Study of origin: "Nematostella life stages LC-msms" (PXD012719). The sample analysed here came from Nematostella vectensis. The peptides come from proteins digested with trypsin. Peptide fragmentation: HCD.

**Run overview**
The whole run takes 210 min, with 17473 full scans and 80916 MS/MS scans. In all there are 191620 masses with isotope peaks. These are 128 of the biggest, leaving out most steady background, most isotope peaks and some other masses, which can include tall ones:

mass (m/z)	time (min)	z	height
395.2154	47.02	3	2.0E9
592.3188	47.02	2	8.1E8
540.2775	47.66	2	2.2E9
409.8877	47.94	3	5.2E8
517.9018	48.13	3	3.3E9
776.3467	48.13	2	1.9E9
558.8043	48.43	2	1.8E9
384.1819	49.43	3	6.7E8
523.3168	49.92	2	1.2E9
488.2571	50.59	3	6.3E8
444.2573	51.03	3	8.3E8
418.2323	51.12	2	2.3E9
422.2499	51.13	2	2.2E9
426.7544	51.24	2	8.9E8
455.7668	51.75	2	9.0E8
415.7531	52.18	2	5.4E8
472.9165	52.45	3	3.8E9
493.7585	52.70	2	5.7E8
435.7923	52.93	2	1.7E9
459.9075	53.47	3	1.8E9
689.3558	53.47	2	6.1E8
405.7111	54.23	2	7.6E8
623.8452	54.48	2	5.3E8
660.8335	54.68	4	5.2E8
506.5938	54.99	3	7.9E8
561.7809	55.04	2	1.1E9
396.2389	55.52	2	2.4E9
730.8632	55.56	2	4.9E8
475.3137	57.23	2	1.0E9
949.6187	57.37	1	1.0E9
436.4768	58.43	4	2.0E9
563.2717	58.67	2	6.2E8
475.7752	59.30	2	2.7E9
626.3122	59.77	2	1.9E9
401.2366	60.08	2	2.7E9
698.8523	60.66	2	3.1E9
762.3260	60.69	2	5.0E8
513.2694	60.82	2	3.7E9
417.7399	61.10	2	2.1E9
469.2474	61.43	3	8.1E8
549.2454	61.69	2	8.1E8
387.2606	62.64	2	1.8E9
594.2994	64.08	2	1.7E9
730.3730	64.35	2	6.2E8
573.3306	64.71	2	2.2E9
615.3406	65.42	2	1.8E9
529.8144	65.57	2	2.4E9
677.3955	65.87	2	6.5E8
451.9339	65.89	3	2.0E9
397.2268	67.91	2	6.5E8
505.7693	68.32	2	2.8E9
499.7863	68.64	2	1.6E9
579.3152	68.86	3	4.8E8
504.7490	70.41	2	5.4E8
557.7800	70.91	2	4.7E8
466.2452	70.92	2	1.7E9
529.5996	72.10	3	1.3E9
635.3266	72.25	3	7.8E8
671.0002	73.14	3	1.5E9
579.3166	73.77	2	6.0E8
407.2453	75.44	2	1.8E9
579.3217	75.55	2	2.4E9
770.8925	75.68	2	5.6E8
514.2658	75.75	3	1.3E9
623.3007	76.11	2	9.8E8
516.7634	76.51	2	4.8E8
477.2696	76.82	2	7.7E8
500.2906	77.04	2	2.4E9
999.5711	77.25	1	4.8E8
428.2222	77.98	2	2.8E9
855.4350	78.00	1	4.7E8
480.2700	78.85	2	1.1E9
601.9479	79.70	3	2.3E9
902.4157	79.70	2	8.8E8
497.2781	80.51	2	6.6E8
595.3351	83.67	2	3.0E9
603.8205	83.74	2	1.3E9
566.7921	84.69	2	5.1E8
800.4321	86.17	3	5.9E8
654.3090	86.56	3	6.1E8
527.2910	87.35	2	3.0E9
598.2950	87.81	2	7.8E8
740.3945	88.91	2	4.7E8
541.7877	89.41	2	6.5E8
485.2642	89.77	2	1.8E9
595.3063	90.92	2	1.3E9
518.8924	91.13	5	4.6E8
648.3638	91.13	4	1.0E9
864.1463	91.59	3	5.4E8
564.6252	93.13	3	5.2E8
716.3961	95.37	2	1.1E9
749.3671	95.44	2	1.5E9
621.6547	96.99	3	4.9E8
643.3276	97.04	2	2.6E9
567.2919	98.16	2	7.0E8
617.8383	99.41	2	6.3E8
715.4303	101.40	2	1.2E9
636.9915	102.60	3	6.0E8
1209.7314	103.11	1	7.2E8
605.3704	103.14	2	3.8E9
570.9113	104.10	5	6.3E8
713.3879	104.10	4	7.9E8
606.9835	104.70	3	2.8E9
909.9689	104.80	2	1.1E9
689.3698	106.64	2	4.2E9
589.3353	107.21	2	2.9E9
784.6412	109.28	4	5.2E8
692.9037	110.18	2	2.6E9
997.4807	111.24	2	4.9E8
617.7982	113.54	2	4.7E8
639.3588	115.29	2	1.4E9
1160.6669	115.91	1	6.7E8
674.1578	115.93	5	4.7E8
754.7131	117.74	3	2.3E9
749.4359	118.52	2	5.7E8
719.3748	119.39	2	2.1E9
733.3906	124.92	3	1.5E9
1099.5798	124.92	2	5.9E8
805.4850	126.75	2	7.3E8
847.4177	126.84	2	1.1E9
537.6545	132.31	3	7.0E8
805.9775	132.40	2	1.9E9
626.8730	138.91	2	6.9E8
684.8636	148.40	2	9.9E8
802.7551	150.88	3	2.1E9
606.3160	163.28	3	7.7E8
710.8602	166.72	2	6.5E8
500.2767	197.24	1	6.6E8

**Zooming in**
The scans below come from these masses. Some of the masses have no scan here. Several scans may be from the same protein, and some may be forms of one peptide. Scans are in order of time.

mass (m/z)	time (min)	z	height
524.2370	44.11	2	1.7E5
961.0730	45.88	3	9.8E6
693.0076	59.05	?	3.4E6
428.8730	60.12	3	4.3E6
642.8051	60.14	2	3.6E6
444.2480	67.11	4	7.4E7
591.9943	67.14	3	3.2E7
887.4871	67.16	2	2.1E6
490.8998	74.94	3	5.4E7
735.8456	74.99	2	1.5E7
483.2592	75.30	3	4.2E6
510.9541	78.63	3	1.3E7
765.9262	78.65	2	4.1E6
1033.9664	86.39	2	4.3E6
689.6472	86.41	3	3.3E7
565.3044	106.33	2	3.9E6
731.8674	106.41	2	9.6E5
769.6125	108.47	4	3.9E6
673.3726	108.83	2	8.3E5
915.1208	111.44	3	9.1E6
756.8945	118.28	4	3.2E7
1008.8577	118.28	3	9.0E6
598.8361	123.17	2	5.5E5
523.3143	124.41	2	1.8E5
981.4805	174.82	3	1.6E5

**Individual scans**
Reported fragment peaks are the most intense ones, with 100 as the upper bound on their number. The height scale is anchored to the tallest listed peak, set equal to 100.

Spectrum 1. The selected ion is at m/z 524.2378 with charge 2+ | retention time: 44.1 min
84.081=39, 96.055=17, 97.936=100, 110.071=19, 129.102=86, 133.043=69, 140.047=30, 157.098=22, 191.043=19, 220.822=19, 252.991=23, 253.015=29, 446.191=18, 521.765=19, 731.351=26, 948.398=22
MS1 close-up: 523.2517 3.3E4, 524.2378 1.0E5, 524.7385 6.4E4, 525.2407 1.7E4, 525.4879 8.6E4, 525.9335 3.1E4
Peptide: VGC(+57.02)FADNHK
Probability correct: 0.90
From: Uncharacterized protein (NEMVEDRAFT_v1g243529, A7S8B2)
Peak annotations: 731.351 (y6+), 446.191 (y7++), 948.398 (y8+), 157.098 (b2+), 129.102 (a2+), 84.081 (imm. K-NH3), 110.071 (imm. H), 133.043 (imm. C(cam))

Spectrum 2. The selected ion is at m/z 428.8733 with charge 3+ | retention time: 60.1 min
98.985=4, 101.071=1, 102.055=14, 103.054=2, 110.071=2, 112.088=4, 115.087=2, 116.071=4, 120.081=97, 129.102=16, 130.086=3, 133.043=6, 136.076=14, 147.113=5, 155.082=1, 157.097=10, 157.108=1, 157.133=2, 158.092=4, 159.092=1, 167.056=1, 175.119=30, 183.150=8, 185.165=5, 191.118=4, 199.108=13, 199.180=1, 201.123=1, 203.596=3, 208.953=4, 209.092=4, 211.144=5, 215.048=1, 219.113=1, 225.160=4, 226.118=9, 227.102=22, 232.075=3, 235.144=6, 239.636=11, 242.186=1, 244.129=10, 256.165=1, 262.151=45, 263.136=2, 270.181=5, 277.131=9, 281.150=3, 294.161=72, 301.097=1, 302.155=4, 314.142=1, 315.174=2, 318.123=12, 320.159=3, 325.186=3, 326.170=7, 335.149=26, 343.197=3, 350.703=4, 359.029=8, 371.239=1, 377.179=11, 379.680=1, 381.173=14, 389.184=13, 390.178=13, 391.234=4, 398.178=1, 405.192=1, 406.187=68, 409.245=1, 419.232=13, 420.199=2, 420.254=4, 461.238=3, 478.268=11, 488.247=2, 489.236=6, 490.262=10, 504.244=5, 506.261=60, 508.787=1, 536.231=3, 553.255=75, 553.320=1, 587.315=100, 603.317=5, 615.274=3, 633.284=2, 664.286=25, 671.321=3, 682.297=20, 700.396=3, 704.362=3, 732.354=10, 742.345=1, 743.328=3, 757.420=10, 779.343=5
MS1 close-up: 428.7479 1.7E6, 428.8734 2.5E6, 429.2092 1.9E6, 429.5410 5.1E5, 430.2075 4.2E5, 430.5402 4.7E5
Peptide: DKYVPEFAC(+57.02)R
Probability correct: 0.98
From: Uncharacterized protein (NEMVEDRAFT_v1g243529, A7S8B2)
Peak annotations: 175.119 (y1+), 335.149 (y2+), 406.187 (y3+), 203.596 (y3++), 553.255 (y4+), 277.131 (y4++), 682.297 (y5+), 779.343 (y6+), 390.178 (y6++), 244.129 (b2+), 506.261 (b4+), 603.317 (b5+), 732.354 (b6+), 157.108 (y1-H2O+), 158.092 (y1-NH3+), 318.123 (y2-NH3+), 536.231 (y4-NH3+), 664.286 (y5-H2O+), 381.173 (y6-H2O++), 226.118 (b2-H2O+), 227.102 (b2-NH3+), 389.184 (b3-H2O+), 488.247 (b4-H2O+), 489.236 (b4-NH3+), 478.268 (a4+), 704.362 (a6+), 191.118 (int FA-CO), 219.113 (int FA), 232.075 (int AC(+57.02)), 326.170 (int VPE), 391.234 (int KYV), 102.055 (imm. E), 112.088 (imm. R-NH3), 120.081 (imm. F), 133.043 (imm. C(cam)), 136.076 (imm. Y)

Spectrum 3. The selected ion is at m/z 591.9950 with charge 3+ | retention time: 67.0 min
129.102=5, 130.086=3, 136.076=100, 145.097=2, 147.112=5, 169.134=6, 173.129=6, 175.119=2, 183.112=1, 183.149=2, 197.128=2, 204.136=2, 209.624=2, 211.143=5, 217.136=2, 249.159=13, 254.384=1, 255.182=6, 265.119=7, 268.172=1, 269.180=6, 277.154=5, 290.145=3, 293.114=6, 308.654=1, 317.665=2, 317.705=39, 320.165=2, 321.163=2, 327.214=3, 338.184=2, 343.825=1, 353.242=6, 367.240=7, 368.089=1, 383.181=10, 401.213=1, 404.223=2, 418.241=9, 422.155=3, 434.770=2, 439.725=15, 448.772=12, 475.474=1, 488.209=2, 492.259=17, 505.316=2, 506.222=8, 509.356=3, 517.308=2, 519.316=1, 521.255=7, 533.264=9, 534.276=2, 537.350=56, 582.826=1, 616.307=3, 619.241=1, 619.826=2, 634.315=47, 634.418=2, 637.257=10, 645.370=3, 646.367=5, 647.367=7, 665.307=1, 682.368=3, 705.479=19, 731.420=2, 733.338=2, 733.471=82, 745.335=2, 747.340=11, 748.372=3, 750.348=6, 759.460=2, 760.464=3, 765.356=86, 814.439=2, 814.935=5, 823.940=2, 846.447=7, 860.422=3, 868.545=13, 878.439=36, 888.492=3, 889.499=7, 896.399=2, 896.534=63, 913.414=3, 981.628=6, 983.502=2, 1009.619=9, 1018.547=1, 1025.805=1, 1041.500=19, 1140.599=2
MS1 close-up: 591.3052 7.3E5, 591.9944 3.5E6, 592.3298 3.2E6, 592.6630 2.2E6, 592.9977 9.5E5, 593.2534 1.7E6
Peptide: VARPLPVYIMTDRDK
Probability correct: 0.99
From: Uncharacterized protein (NEMVEDRAFT_v1g243529, A7S8B2)
Peak annotations: 147.112 (y1+), 418.241 (y3+), 209.624 (y3++), 533.264 (y4+), 634.315 (y5+), 317.665 (y5++), 765.356 (y6+), 383.181 (y6++), 878.439 (y7+), 439.725 (y7++), 1041.500 (y8+), 521.255 (y8++), 327.214 (b3+), 537.350 (b5+), 269.180 (b5++), 317.705 (b6++), 733.471 (b7+), 367.240 (b7++), 896.534 (b8+), 448.772 (b8++), 1009.619 (b9+), 505.316 (b9++), 814.439 (b14++), 129.102 (y1-H2O+), 130.086 (y1-NH3+), 401.213 (y3-NH3+), 616.307 (y5-H2O+), 308.654 (y5-H2O++), 747.340 (y6-H2O+), 860.422 (y7-H2O+), 509.356 (a5+), 705.479 (a7+), 868.545 (a8+), 981.628 (a9+), 169.134 (int PV-CO), 183.149 (int PL-CO), 197.128 (int PV), 211.143 (int PL), 249.159 (int YI-CO), 277.154 (int YI), 488.209 (int TDRD), 136.076 (imm. Y)

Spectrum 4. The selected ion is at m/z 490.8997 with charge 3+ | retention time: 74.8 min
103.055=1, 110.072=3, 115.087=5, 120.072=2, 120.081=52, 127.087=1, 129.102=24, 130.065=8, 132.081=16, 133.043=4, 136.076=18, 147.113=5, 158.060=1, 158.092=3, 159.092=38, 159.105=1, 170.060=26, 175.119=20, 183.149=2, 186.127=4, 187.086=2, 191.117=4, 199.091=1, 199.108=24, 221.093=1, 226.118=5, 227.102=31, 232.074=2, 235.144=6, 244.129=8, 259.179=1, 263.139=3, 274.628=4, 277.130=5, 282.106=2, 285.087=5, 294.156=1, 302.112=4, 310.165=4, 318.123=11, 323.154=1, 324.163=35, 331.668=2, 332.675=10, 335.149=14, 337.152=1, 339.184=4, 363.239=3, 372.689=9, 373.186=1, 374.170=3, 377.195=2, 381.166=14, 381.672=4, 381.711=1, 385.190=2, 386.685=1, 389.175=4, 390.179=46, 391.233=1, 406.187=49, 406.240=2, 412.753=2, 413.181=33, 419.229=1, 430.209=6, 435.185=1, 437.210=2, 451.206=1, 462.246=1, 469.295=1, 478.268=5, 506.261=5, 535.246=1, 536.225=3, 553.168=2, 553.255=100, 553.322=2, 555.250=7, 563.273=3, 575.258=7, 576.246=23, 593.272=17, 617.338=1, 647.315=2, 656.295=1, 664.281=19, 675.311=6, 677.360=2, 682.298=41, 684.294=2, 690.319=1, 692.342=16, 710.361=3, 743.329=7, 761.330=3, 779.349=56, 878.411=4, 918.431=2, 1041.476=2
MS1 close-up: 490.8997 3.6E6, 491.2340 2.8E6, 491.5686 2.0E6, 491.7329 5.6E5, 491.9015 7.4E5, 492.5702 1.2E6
Against scan 2, the neutral mass is about 186.08 Da heavier. Recurring here: that scan's y1+, y2+, y3+, y4+, y4++, y5+, y6+ and y6++. Shifted by that mass: that scan's b2+ to 430.209 (b3+ here), b4+ to 692.342 (b5+ here), b6+ to 918.431 (b7+ here).
Peptide: WDKYVPEFAC(+57.02)R
Probability correct: 0.99
From: Uncharacterized protein (NEMVEDRAFT_v1g243529, A7S8B2)
Peak annotations: 175.119 (y1+), 335.149 (y2+), 406.187 (y3+), 553.255 (y4+), 277.130 (y4++), 682.298 (y5+), 779.349 (y6+), 390.179 (y6++), 878.411 (y7+), 1041.476 (y8+), 302.112 (b2+), 430.209 (b3+), 593.272 (b4+), 692.342 (b5+), 918.431 (b7+), 158.092 (y1-NH3+), 318.123 (y2-NH3+), 535.246 (y4-H2O+), 536.225 (y4-NH3+), 664.281 (y5-H2O+), 413.181 (b3-NH3+), 575.258 (b4-H2O+), 576.246 (b4-NH3+), 675.311 (b5-NH3+), 386.685 (b6-NH3++), 451.206 (b7-NH3++), 199.108 (int PE-CO), 227.102 (int PE), 232.074 (int AC(+57.02)), 235.144 (int YV-CO), 244.129 (int DK), 263.139 (int YV), 374.170 (int PEF), 391.233 (int KYV), 506.261 (int DKYV), 120.081 (imm. F), 133.043 (imm. C(cam)), 136.076 (imm. Y), 159.092 (imm. W)

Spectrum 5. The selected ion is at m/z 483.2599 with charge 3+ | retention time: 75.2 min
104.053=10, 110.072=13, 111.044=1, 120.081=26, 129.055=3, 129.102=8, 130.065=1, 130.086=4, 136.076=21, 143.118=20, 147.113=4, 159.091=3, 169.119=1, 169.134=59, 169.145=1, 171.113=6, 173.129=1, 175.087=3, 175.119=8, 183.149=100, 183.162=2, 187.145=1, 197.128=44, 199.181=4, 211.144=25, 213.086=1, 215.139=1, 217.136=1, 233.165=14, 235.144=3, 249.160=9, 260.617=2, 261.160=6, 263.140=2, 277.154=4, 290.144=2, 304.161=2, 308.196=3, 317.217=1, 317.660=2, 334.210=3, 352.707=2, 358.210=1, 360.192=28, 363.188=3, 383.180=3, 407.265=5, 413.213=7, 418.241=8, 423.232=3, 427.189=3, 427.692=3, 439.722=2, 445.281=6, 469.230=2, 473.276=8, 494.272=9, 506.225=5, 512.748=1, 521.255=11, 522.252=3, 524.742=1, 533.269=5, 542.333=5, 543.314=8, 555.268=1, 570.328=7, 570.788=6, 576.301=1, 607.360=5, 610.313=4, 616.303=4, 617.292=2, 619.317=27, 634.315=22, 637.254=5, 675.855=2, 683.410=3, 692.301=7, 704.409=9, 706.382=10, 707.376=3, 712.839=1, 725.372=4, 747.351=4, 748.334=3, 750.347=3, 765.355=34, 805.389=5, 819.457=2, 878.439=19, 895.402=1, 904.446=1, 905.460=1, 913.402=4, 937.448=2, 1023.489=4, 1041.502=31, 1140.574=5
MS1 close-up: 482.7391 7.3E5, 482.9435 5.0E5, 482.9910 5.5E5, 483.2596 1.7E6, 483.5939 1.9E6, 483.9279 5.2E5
Against scan 3, the neutral mass is about 326.21 Da lighter. Shared peaks include scan 3's y5+, y5++, y6+, y6++, y7+, y7++, y8+ and y8++. Moved by the same mass: that scan's b5+ to 211.144 (b2+ here), b7+ to 407.265 (b4+ here), b8+ to 570.328 (b5+ here), b9+ to 683.410 (b6+ here).
Peptide: PLPVYIMTDRDK
Probability correct: 0.99
From: Uncharacterized protein (NEMVEDRAFT_v1g243529, A7S8B2)
Peak annotations: 147.113 (y1+), 418.241 (y3+), 533.269 (y4+), 634.315 (y5+), 317.660 (y5++), 765.355 (y6+), 383.180 (y6++), 878.439 (y7+), 439.722 (y7++), 1041.502 (y8+), 521.255 (y8++), 1140.574 (y9+), 570.788 (y9++), 619.317 (y10++), 413.213 (y10+++), 675.855 (y11++), 211.144 (b2+), 308.196 (b3+), 407.265 (b4+), 570.328 (b5+), 683.410 (b6+), 129.102 (y1-H2O+), 130.086 (y1-NH3+), 616.303 (y5-H2O+), 617.292 (y5-NH3+), 747.351 (y6-H2O+), 748.334 (y6-NH3+), 1023.489 (y8-H2O+), 512.748 (y8-NH3++), 610.313 (y10-H2O++), 183.149 (a2+), 542.333 (a5+), 169.134 (int PV-CO), 197.128 (int PV), 235.144 (int VY-CO), 249.160 (int YI-CO), 263.140 (int VY), 277.154 (int YI), 360.192 (int PVY), 473.276 (int LPVY), 104.053 (imm. M), 136.076 (imm. Y)

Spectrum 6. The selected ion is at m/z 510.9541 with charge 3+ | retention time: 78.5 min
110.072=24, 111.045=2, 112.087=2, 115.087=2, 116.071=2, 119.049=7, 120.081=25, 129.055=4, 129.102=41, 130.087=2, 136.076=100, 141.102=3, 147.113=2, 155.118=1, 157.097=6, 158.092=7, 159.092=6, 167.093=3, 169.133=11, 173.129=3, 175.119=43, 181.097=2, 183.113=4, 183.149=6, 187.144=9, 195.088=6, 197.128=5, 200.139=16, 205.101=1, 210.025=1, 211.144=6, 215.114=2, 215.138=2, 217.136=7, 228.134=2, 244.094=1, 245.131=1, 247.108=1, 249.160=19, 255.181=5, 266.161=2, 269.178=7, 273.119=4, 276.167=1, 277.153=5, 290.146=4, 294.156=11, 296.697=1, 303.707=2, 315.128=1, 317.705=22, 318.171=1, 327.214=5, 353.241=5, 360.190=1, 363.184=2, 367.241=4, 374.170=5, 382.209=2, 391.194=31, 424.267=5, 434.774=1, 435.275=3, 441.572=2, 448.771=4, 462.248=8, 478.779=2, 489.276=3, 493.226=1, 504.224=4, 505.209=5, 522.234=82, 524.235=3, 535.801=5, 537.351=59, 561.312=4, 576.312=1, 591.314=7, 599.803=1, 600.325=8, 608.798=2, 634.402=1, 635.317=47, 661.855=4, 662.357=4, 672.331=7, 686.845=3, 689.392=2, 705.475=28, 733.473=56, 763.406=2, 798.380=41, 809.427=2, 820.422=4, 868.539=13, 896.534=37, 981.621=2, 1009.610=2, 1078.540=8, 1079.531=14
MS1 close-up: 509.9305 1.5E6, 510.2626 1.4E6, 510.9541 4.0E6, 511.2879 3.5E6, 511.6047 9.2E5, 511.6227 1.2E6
Against scan 3, this peptide measures about 243.12 Da lighter. Shared peaks include that scan's b5+, b5++, b6++, b7+, b7++, b8+, b8++ and b9+. Moved by the same mass: scan 3's y3+ to 175.119 (y1+ here), y4+ to 290.146 (y2+ here), y5+ to 391.194 (y3+ here), y6+ to 522.234 (y4+ here), y7+ to 635.317 (y5+ here).
Peptide: VARPLPVYIMTDR
Probability correct: 0.99
From: Uncharacterized protein (NEMVEDRAFT_v1g243529, A7S8B2)
Peak annotations: 175.119 (y1+), 290.146 (y2+), 391.194 (y3+), 522.234 (y4+), 635.317 (y5+), 798.380 (y6+), 327.214 (b3+), 424.267 (b4+), 537.351 (b5+), 269.178 (b5++), 634.402 (b6+), 317.705 (b6++), 733.473 (b7+), 367.241 (b7++), 896.534 (b8+), 448.771 (b8++), 1009.610 (b9+), 158.092 (y1-NH3+), 273.119 (y2-NH3+), 374.170 (y3-NH3+), 504.224 (y4-H2O+), 505.209 (y4-NH3+), 705.475 (a7+), 868.539 (a8+), 981.621 (a9+), 169.133 (int PV-CO), 183.149 (int PL-CO), 197.128 (int PV), 211.144 (int PL), 217.136 (int IM-CO), 245.131 (int IM), 249.160 (int YI-CO), 277.153 (int YI), 360.190 (int PVY), 112.087 (imm. R-NH3), 136.076 (imm. Y)

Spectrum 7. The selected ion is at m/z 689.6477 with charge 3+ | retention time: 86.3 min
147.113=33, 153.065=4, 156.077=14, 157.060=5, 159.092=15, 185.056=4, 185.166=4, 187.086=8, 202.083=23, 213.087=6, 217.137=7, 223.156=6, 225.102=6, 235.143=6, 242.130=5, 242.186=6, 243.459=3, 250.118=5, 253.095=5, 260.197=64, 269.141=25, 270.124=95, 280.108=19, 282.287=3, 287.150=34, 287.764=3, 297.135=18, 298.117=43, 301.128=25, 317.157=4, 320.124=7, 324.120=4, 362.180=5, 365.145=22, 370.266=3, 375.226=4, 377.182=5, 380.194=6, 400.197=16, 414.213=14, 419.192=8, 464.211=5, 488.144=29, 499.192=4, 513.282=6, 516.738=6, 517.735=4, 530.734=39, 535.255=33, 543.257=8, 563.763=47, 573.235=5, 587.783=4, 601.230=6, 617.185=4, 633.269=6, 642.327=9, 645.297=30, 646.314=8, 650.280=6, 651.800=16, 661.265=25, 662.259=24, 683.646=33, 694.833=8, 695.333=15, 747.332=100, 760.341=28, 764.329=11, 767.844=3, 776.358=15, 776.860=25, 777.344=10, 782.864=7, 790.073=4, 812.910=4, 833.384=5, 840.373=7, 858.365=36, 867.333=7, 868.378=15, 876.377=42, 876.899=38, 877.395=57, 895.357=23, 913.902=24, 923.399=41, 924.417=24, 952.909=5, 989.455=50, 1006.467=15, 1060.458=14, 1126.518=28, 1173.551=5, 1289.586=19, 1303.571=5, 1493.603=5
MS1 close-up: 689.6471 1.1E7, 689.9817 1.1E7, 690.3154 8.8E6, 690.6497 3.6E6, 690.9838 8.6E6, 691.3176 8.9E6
Peptide: QWSNYVYHIEPDC(+57.02)DLK
Probability correct: 0.99
From: Uncharacterized protein (NEMVEDRAFT_v1g243529, A7S8B2)
Peak annotations: 147.113 (y1+), 260.197 (y2+), 375.226 (y3+), 535.255 (y4+), 650.280 (y5+), 747.332 (y6+), 876.377 (y7+), 989.455 (y8+), 1126.518 (y9+), 563.763 (y9++), 1289.586 (y10+), 645.297 (y10++), 694.833 (y11++), 776.358 (y12++), 833.384 (y13++), 876.899 (y14++), 242.186 (y2-H2O+), 858.365 (y7-H2O+), 767.844 (y12-NH3++), 868.378 (y14-NH3++), 297.135 (b2-H2O+), 298.117 (b2-NH3+), 499.192 (b4-NH3+), 661.265 (b5-H2O+), 662.259 (b5-NH3+), 760.341 (b6-H2O+), 923.399 (b7-H2O+), 1060.458 (b8-H2O+), 530.734 (b8-H2O++), 1173.551 (b9-H2O+), 1303.571 (b10-NH3+), 651.800 (b10-H2O++), 895.357 (b14-H2O++), 287.150 (a2+), 683.646 (parent-H2O+++), 202.083 (int SN), 213.087 (int PD), 301.128 (int YH), 362.180 (int HIE-H2O), 365.145 (int SNY), 377.182 (int NYV), 380.194 (int HIE), 400.197 (int VYH), 414.213 (int YHI), 464.211 (int SNYV), 488.144 (int PDC(+57.02)D), 513.282 (int VYHI), 543.257 (int YHIE), 601.230 (int PDC(+57.02)DL), 159.092 (imm. W), 776.860 (y12++ isotope), 877.395 (y14++ isotope)

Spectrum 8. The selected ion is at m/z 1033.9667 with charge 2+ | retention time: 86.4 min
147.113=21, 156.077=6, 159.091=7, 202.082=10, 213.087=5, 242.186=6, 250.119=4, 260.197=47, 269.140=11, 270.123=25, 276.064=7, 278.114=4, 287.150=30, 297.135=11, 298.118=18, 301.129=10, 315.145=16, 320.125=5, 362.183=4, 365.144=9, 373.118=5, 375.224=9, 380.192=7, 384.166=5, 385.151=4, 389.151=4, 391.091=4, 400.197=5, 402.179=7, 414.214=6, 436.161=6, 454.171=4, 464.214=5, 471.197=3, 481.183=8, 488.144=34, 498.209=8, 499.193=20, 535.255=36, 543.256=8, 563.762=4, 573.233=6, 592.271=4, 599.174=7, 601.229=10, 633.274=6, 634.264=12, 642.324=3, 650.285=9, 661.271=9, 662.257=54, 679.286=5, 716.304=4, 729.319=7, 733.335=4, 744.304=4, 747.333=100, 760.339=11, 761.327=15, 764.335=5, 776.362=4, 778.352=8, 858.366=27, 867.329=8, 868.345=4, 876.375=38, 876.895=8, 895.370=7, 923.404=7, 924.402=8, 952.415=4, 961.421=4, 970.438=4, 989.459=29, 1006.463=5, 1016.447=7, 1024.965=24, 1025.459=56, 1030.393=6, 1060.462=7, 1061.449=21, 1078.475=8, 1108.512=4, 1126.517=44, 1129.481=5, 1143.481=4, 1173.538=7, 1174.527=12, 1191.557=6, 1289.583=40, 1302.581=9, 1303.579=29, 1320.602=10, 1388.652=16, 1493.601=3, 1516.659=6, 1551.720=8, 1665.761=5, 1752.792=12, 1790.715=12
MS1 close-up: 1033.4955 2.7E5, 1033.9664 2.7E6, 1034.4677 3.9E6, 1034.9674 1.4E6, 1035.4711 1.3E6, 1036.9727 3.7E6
The same neutral mass as scan 7, in a different charge state and at about the same time. The peaks in common include that scan's y6+, y7+, y8+, y9+, y9++, y10+, y12++ and y14++.
Peptide: QWSNYVYHIEPDC(+57.02)DLK
Probability correct: 0.99
From: Uncharacterized protein (NEMVEDRAFT_v1g243529, A7S8B2)
Peak annotations: 147.113 (y1+), 260.197 (y2+), 375.224 (y3+), 535.255 (y4+), 650.285 (y5+), 747.333 (y6+), 876.375 (y7+), 989.459 (y8+), 1126.517 (y9+), 563.762 (y9++), 1289.583 (y10+), 1388.652 (y11+), 1551.720 (y12+), 776.362 (y12++), 1665.761 (y13+), 1752.792 (y14+), 876.895 (y14++), 315.145 (b2+), 402.179 (b3+), 679.286 (b5+), 778.352 (b6+), 1078.475 (b8+), 1191.557 (b9+), 1320.602 (b10+), 242.186 (y2-H2O+), 729.319 (y6-H2O+), 858.366 (y7-H2O+), 1108.512 (y9-H2O+), 961.421 (y15-NH3++), 297.135 (b2-H2O+), 298.118 (b2-NH3+), 384.166 (b3-H2O+), 385.151 (b3-NH3+), 498.209 (b4-H2O+), 499.193 (b4-NH3+), 661.271 (b5-H2O+), 662.257 (b5-NH3+), 760.339 (b6-H2O+), 761.327 (b6-NH3+), 923.404 (b7-H2O+), 1060.462 (b8-H2O+), 1061.449 (b8-NH3+), 1173.538 (b9-H2O+), 1174.527 (b9-NH3+), 1302.581 (b10-H2O+), 1303.579 (b10-NH3+), 1790.715 (b14-NH3+), 895.370 (b14-H2O++), 287.150 (a2+), 1024.965 (parent-H2O++), 1025.459 (parent-NH3++), 202.082 (int SN), 213.087 (int PD), 250.119 (int NY-CO), 276.064 (int DC(+57.02)), 278.114 (int NY), 301.129 (int YH), 362.183 (int HIE-H2O), 365.144 (int SNY), 373.118 (int PDC(+57.02)), 380.192 (int HIE), 389.151 (int C(+57.02)DL), 391.091 (int DC(+57.02)D), 400.197 (int VYH), 414.214 (int YHI), 464.214 (int SNYV), 488.144 (int PDC(+57.02)D), 543.256 (int YHIE), 601.229 (int PDC(+57.02)DL), 159.091 (imm. W)

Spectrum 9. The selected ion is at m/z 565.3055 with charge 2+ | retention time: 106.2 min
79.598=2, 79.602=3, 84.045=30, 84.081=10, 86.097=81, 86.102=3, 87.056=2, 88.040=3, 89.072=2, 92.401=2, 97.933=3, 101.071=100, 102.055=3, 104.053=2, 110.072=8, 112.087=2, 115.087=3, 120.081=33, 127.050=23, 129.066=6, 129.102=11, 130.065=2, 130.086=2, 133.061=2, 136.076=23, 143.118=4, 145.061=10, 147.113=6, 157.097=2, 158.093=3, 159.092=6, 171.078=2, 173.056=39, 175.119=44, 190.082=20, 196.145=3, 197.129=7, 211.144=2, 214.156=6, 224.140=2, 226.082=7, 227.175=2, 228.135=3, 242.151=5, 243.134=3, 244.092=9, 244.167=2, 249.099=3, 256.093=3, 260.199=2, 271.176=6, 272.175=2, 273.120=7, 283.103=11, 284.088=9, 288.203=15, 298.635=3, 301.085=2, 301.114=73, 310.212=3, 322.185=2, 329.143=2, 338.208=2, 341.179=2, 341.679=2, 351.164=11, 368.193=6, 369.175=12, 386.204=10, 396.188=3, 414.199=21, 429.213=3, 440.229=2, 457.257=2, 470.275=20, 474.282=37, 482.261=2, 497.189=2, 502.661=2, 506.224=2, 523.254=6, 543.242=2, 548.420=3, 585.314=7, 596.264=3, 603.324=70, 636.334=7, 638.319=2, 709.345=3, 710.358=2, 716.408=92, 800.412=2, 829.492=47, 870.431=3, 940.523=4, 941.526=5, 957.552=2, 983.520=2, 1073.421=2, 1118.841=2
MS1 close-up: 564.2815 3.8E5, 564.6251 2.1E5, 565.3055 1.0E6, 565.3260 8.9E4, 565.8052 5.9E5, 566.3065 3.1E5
Peptide: GDQLIEWLR
Probability correct: 0.99
From: Uncharacterized protein (NEMVEDRAFT_v1g243529, A7S8B2)
Peak annotations: 175.119 (y1+), 288.203 (y2+), 474.282 (y3+), 603.324 (y4+), 716.408 (y5+), 829.492 (y6+), 957.552 (y7+), 173.056 (b2+), 301.114 (b3+), 414.199 (b4+), 158.093 (y1-NH3+), 271.176 (y2-NH3+), 457.257 (y3-NH3+), 585.314 (y4-H2O+), 940.523 (y7-NH3+), 470.275 (y7-H2O++), 283.103 (b3-H2O+), 284.088 (b3-NH3+), 396.188 (b4-H2O+), 638.319 (b6-H2O+), 145.061 (a2+), 273.120 (a3+), 386.204 (a4+), 214.156 (int QL-CO), 227.175 (int LI), 242.151 (int QL), 243.134 (int IE), 244.092 (int DQ), 429.213 (int IEW), 84.045 (imm. E-H2O), 86.097 (imm. L/I), 88.040 (imm. D), 101.071 (imm. Q), 102.055 (imm. E), 112.087 (imm. R-NH3), 159.092 (imm. W)

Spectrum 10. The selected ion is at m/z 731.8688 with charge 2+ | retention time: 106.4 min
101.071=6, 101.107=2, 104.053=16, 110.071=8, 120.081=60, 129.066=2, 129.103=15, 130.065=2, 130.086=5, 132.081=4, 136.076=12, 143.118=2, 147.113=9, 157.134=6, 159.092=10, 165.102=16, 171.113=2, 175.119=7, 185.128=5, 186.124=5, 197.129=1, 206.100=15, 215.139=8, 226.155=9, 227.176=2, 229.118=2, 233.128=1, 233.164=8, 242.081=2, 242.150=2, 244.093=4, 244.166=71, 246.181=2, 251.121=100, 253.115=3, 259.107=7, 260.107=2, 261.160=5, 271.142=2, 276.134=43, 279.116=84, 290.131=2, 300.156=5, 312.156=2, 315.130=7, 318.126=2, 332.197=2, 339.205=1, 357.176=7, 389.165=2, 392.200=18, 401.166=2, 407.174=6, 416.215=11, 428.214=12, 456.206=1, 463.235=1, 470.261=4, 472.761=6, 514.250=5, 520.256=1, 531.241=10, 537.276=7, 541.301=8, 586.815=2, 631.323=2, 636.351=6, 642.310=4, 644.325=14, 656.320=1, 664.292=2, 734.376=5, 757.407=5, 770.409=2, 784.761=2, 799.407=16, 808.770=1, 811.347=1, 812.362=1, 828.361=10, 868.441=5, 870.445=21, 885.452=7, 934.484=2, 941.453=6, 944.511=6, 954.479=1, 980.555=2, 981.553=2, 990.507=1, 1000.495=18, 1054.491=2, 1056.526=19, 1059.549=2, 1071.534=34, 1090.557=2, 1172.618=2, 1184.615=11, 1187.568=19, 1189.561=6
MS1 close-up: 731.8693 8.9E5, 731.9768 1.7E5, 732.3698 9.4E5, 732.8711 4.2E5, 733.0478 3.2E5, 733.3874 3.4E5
Peptide: MFIADQLLDGDPK
Probability correct: 0.99
From: Calcium-transporting ATPase (NEMVEDRAFT_v1g166010, A7S3H9)
Peak annotations: 147.113 (y1+), 244.166 (y2+), 416.215 (y4+), 531.241 (y5+), 644.325 (y6+), 757.407 (y7+), 1000.495 (y9+), 1071.534 (y10+), 1184.615 (y11+), 279.116 (b2+), 392.200 (b3+), 463.235 (b4+), 129.103 (y1-H2O+), 130.086 (y1-NH3+), 226.155 (y2-H2O+), 868.441 (y8-NH3+), 251.121 (a2+), 157.134 (int IA-CO), 185.128 (int IA), 227.176 (int LL), 229.118 (int LD), 233.164 (int FI-CO), 242.150 (int QL), 244.093 (int DQ), 261.160 (int FI), 300.156 (int IAD), 315.130 (int ADQ), 332.197 (int FIA), 357.176 (int DQL), 401.166 (int LDGD), 428.214 (int IADQ), 470.261 (int DQLL), 101.071 (imm. Q), 101.107 (imm. K), 104.053 (imm. M), 120.081 (imm. F)

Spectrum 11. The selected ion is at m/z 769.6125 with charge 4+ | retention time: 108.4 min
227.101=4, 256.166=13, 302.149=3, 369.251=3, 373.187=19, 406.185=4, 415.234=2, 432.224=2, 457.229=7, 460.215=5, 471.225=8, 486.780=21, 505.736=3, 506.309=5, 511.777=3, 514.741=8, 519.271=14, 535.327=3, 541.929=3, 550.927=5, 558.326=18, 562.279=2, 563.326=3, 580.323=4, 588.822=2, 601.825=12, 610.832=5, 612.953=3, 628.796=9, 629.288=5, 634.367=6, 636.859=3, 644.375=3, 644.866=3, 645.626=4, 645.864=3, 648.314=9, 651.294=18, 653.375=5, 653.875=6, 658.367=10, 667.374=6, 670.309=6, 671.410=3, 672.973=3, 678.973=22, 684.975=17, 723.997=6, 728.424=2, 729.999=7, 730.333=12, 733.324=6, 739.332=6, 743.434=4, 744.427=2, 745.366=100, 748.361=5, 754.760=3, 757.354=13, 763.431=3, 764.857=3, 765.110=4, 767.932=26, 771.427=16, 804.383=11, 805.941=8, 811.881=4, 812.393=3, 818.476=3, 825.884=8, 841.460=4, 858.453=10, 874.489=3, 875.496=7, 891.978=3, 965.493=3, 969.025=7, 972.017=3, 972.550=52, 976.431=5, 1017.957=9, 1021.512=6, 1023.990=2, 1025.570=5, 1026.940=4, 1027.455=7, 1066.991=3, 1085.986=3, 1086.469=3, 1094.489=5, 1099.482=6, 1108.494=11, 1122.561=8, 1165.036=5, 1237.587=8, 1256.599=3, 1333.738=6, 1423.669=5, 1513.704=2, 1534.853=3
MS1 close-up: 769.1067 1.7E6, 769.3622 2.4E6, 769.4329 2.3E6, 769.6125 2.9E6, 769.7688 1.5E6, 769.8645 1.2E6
Peptide: SRTDISSGHSIDWAHWDTYIPELAC(+57.02)R as its M+2 isotope
Probability correct: 0.99
From: Uncharacterized protein (NEMVEDRAFT_v1g243529, A7S8B2)
Peak annotations: 406.185 (y3+), 519.271 (y4+), 648.314 (y5+), 745.366 (y6+), 373.187 (y6++), 858.453 (y7+), 1021.512 (y8+), 1122.561 (y9+), 1237.587 (y10+), 1423.669 (y11+), 1066.991 (y17++), 460.215 (b4+), 804.383 (b8+), 471.225 (b9++), 514.741 (b10++), 628.796 (b12++), 1513.704 (b14+), 757.354 (b14++), 825.884 (b15++), 550.927 (b15+++), 612.953 (b16+++), 976.431 (b17++), 651.294 (b17+++), 684.975 (b18+++), 1108.494 (b19++), 739.332 (b19+++), 1165.036 (b20++), 730.333 (b7-NH3+), 505.736 (b10-H2O++), 562.279 (b11-H2O++), 1017.957 (b18-H2O++), 1099.482 (b19-H2O++), 432.224 (a4+), 764.857 (parent-NH3++++), 227.101 (int PE), 765.110 (parent-NH3++++ isotope)

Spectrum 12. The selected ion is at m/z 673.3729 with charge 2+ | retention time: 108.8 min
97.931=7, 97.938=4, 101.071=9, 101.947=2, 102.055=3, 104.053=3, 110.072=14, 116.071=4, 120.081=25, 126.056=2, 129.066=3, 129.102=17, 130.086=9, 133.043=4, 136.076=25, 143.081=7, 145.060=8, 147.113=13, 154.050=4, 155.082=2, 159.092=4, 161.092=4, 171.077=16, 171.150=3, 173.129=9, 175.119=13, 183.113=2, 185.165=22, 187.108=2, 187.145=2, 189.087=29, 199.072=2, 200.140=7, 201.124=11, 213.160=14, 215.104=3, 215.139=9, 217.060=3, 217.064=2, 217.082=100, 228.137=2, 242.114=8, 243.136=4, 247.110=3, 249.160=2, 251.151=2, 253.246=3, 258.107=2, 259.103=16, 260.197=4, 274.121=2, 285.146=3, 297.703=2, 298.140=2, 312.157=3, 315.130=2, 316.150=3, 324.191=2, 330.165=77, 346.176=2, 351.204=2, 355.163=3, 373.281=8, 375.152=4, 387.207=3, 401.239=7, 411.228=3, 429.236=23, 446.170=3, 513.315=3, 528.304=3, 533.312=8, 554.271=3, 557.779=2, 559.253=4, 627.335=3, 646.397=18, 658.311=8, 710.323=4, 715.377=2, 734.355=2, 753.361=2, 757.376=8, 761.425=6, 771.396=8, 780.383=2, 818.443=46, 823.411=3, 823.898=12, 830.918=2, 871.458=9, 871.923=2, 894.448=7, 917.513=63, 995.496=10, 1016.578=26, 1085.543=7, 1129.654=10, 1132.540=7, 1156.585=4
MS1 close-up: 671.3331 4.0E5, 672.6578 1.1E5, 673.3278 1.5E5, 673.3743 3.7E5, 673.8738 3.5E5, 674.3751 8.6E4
Peptide: SELVVGDLC(+57.02)LLK
Probability correct: 0.99
From: Calcium-transporting ATPase (NEMVEDRAFT_v1g166010, A7S3H9)
Peak annotations: 147.113 (y1+), 260.197 (y2+), 373.281 (y3+), 533.312 (y4+), 646.397 (y5+), 761.425 (y6+), 818.443 (y7+), 917.513 (y8+), 1016.578 (y9+), 1129.654 (y10+), 217.082 (b2+), 330.165 (b3+), 429.236 (b4+), 528.304 (b5+), 129.102 (y1-H2O+), 130.086 (y1-NH3+), 199.072 (b2-H2O+), 312.157 (b3-H2O+), 411.228 (b4-H2O+), 189.087 (a2+), 401.239 (a4+), 185.165 (int LV-CO), 213.160 (int LV), 215.139 (int EL-CO), 243.136 (int EL), 274.121 (int LC(+57.02)), 387.207 (int LC(+57.02)L), 446.170 (int GDLC(+57.02)), 102.055 (imm. E), 133.043 (imm. C(cam))

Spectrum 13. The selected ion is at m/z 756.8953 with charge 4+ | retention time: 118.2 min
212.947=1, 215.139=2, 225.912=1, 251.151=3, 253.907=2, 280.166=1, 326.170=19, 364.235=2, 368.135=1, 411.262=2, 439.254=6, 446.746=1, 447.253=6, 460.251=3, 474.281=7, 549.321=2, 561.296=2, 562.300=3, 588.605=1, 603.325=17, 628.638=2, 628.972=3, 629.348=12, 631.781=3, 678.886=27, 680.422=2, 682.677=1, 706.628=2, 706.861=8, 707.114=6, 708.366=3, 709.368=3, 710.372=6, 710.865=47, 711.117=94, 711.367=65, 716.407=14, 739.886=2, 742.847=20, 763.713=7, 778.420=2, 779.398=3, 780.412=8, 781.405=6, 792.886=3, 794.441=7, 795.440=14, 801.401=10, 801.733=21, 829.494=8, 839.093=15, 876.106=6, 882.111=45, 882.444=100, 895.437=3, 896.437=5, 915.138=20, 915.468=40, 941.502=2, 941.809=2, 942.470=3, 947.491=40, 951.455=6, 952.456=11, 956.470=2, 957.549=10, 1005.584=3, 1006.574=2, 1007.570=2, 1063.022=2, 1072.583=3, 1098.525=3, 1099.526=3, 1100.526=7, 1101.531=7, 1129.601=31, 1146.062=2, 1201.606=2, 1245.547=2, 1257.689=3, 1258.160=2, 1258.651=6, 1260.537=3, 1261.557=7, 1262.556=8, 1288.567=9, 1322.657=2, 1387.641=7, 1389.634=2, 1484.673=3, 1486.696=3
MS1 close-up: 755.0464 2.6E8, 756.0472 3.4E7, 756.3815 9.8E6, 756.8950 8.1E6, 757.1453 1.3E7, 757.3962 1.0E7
Relative to scan 9, the neutral mass is about 1894.96 Da heavier. The peaks in common include that scan's y3+, y4+, y5+, y6+ and y7+.
Peptide: ALPVEILNERDESSDVKGDQLIEWLR
Probability correct: 0.99
From: Uncharacterized protein (NEMVEDRAFT_v1g243529, A7S8B2)
Peak annotations: 474.281 (y3+), 603.325 (y4+), 716.407 (y5+), 829.494 (y6+), 957.549 (y7+), 1072.583 (y8+), 1129.601 (y9+), 1257.689 (y10+), 629.348 (y10++), 678.886 (y11++), 682.677 (y17+++), 763.713 (y19+++), 1201.606 (y20++), 801.401 (y20+++), 1258.160 (y21++), 839.093 (y21+++), 1322.657 (y22++), 882.111 (y22+++), 915.138 (y23+++), 947.491 (y24+++), 710.865 (y24++++), 1098.525 (b20++), 1146.062 (b21-H2O++), 326.170 (int PVE), 439.254 (int LPVE), 711.117 (y24++++ isotope), 711.367 (y24++++ 2nd isotope), 801.733 (y20+++ isotope), 882.444 (y22+++ isotope), 915.468 (y23+++ isotope), 1258.651 (y21++ isotope)

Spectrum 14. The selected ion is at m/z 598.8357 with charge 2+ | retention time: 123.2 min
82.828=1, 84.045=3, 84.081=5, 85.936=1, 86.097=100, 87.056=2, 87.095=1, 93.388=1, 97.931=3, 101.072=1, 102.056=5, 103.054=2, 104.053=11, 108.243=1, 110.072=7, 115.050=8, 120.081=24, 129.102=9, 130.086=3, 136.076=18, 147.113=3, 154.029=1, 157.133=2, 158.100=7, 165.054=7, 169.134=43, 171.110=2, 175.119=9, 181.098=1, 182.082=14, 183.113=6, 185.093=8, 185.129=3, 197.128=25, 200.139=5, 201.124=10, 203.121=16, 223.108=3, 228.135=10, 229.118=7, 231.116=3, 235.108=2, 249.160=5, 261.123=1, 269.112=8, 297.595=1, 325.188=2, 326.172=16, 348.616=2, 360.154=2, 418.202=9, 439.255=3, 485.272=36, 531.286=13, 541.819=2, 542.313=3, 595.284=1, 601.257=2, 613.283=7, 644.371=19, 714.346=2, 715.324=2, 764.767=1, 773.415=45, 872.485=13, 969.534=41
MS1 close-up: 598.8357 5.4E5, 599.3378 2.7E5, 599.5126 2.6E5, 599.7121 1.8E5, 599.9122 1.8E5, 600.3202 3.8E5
Peptide: (+43.01)-ALPVEILNER
Probability correct: 0.85
From: Uncharacterized protein (NEMVEDRAFT_v1g243529, A7S8B2)
Peak annotations: 175.119 (y1+), 418.202 (y3+), 531.286 (y4+), 644.371 (y5+), 773.415 (y6+), 872.485 (y7+), 969.534 (y8+), 485.272 (y8++), 541.819 (y9++), 115.050 (b1+), 228.135 (b2+), 325.188 (b3+), 87.056 (a1+), 200.139 (a2+), 169.134 (int PV-CO), 197.128 (int PV), 201.124 (int VE-CO), 229.118 (int VE), 326.172 (int PVE), 439.255 (int LPVE), 84.045 (imm. E-H2O), 86.097 (imm. L/I), 102.056 (imm. E)

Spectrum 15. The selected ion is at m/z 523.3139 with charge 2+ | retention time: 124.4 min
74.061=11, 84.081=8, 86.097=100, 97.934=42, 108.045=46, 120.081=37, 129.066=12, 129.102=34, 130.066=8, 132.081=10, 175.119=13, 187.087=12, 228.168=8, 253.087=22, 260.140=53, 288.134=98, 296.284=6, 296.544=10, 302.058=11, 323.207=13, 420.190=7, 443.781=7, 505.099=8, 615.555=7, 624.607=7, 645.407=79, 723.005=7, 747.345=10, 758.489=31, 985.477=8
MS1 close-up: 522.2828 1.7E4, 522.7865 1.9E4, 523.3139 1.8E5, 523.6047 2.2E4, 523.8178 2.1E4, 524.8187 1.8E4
Peptide: TWLPLFLR
Probability correct: 0.90
From: Calcium-transporting ATPase (NEMVEDRAFT_v1g166010, A7S3H9)
Peak annotations: 175.119 (y1+), 645.407 (y5+), 323.207 (y5++), 758.489 (y6+), 288.134 (b2+), 74.061 (a1+), 260.140 (a2+), 86.097 (imm. L/I), 120.081 (imm. F)

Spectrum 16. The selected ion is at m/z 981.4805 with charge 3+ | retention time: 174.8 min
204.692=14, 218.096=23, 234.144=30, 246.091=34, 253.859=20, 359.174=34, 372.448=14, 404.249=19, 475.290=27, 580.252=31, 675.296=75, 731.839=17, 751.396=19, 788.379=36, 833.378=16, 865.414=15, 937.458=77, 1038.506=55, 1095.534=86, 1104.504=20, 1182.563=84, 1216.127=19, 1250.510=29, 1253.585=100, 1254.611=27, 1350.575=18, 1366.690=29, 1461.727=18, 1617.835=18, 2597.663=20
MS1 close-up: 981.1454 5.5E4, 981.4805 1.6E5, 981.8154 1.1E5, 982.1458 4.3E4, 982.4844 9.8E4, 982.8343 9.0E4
Peptide: unknown

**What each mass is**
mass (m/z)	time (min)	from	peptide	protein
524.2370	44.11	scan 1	VGC(+57.02)FADNHK	Uncharacterized protein (A7S8B2)
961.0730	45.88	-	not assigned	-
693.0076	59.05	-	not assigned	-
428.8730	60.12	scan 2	DKYVPEFAC(+57.02)R	Uncharacterized protein (A7S8B2)
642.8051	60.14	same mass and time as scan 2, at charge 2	DKYVPEFAC(+57.02)R	Uncharacterized protein (A7S8B2)
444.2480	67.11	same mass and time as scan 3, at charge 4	VARPLPVYIMTDRDK	Uncharacterized protein (A7S8B2)
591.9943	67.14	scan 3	VARPLPVYIMTDRDK	Uncharacterized protein (A7S8B2)
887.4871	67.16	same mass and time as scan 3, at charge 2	VARPLPVYIMTDRDK	Uncharacterized protein (A7S8B2)
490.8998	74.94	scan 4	WDKYVPEFAC(+57.02)R	Uncharacterized protein (A7S8B2)
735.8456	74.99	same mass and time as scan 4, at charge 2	WDKYVPEFAC(+57.02)R	Uncharacterized protein (A7S8B2)
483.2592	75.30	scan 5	PLPVYIMTDRDK	Uncharacterized protein (A7S8B2)
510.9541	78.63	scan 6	VARPLPVYIMTDR	Uncharacterized protein (A7S8B2)
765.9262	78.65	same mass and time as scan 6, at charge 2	VARPLPVYIMTDR	Uncharacterized protein (A7S8B2)
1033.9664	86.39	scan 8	QWSNYVYHIEPDC(+57.02)DLK	Uncharacterized protein (A7S8B2)
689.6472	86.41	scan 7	QWSNYVYHIEPDC(+57.02)DLK	Uncharacterized protein (A7S8B2)
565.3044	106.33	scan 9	GDQLIEWLR	Uncharacterized protein (A7S8B2)
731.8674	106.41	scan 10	MFIADQLLDGDPK	Calcium-transporting ATPase (A7S3H9)
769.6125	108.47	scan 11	SRTDISSGHSIDWAHWDTYIPELAC(+57.02)R as its M+2 isotope	Uncharacterized protein (A7S8B2)
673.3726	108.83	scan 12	SELVVGDLC(+57.02)LLK	Calcium-transporting ATPase (A7S3H9)
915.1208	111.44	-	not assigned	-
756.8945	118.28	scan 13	ALPVEILNERDESSDVKGDQLIEWLR	Uncharacterized protein (A7S8B2)
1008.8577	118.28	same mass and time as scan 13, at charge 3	ALPVEILNERDESSDVKGDQLIEWLR	Uncharacterized protein (A7S8B2)
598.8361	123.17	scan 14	(+43.01)-ALPVEILNER	Uncharacterized protein (A7S8B2)
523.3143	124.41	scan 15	TWLPLFLR	Calcium-transporting ATPase (A7S3H9)
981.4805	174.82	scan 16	not assigned	-

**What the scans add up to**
- Scans 1, 2, 3, 4, 5, 6, 7, 8, 9, 11, 13 and 14: 11 peptides of Uncharacterized protein (NEMVEDRAFT_v1g243529, A7S8B2). These scans cover residues 85-121, 188-203 and 207-256 of its 361 residues.
- Scans 10, 12 and 15: 3 peptides of Calcium-transporting ATPase (NEMVEDRAFT_v1g166010, A7S3H9). These scans cover residues 184-195, 426-438 and 999-1006 of its 1075 residues.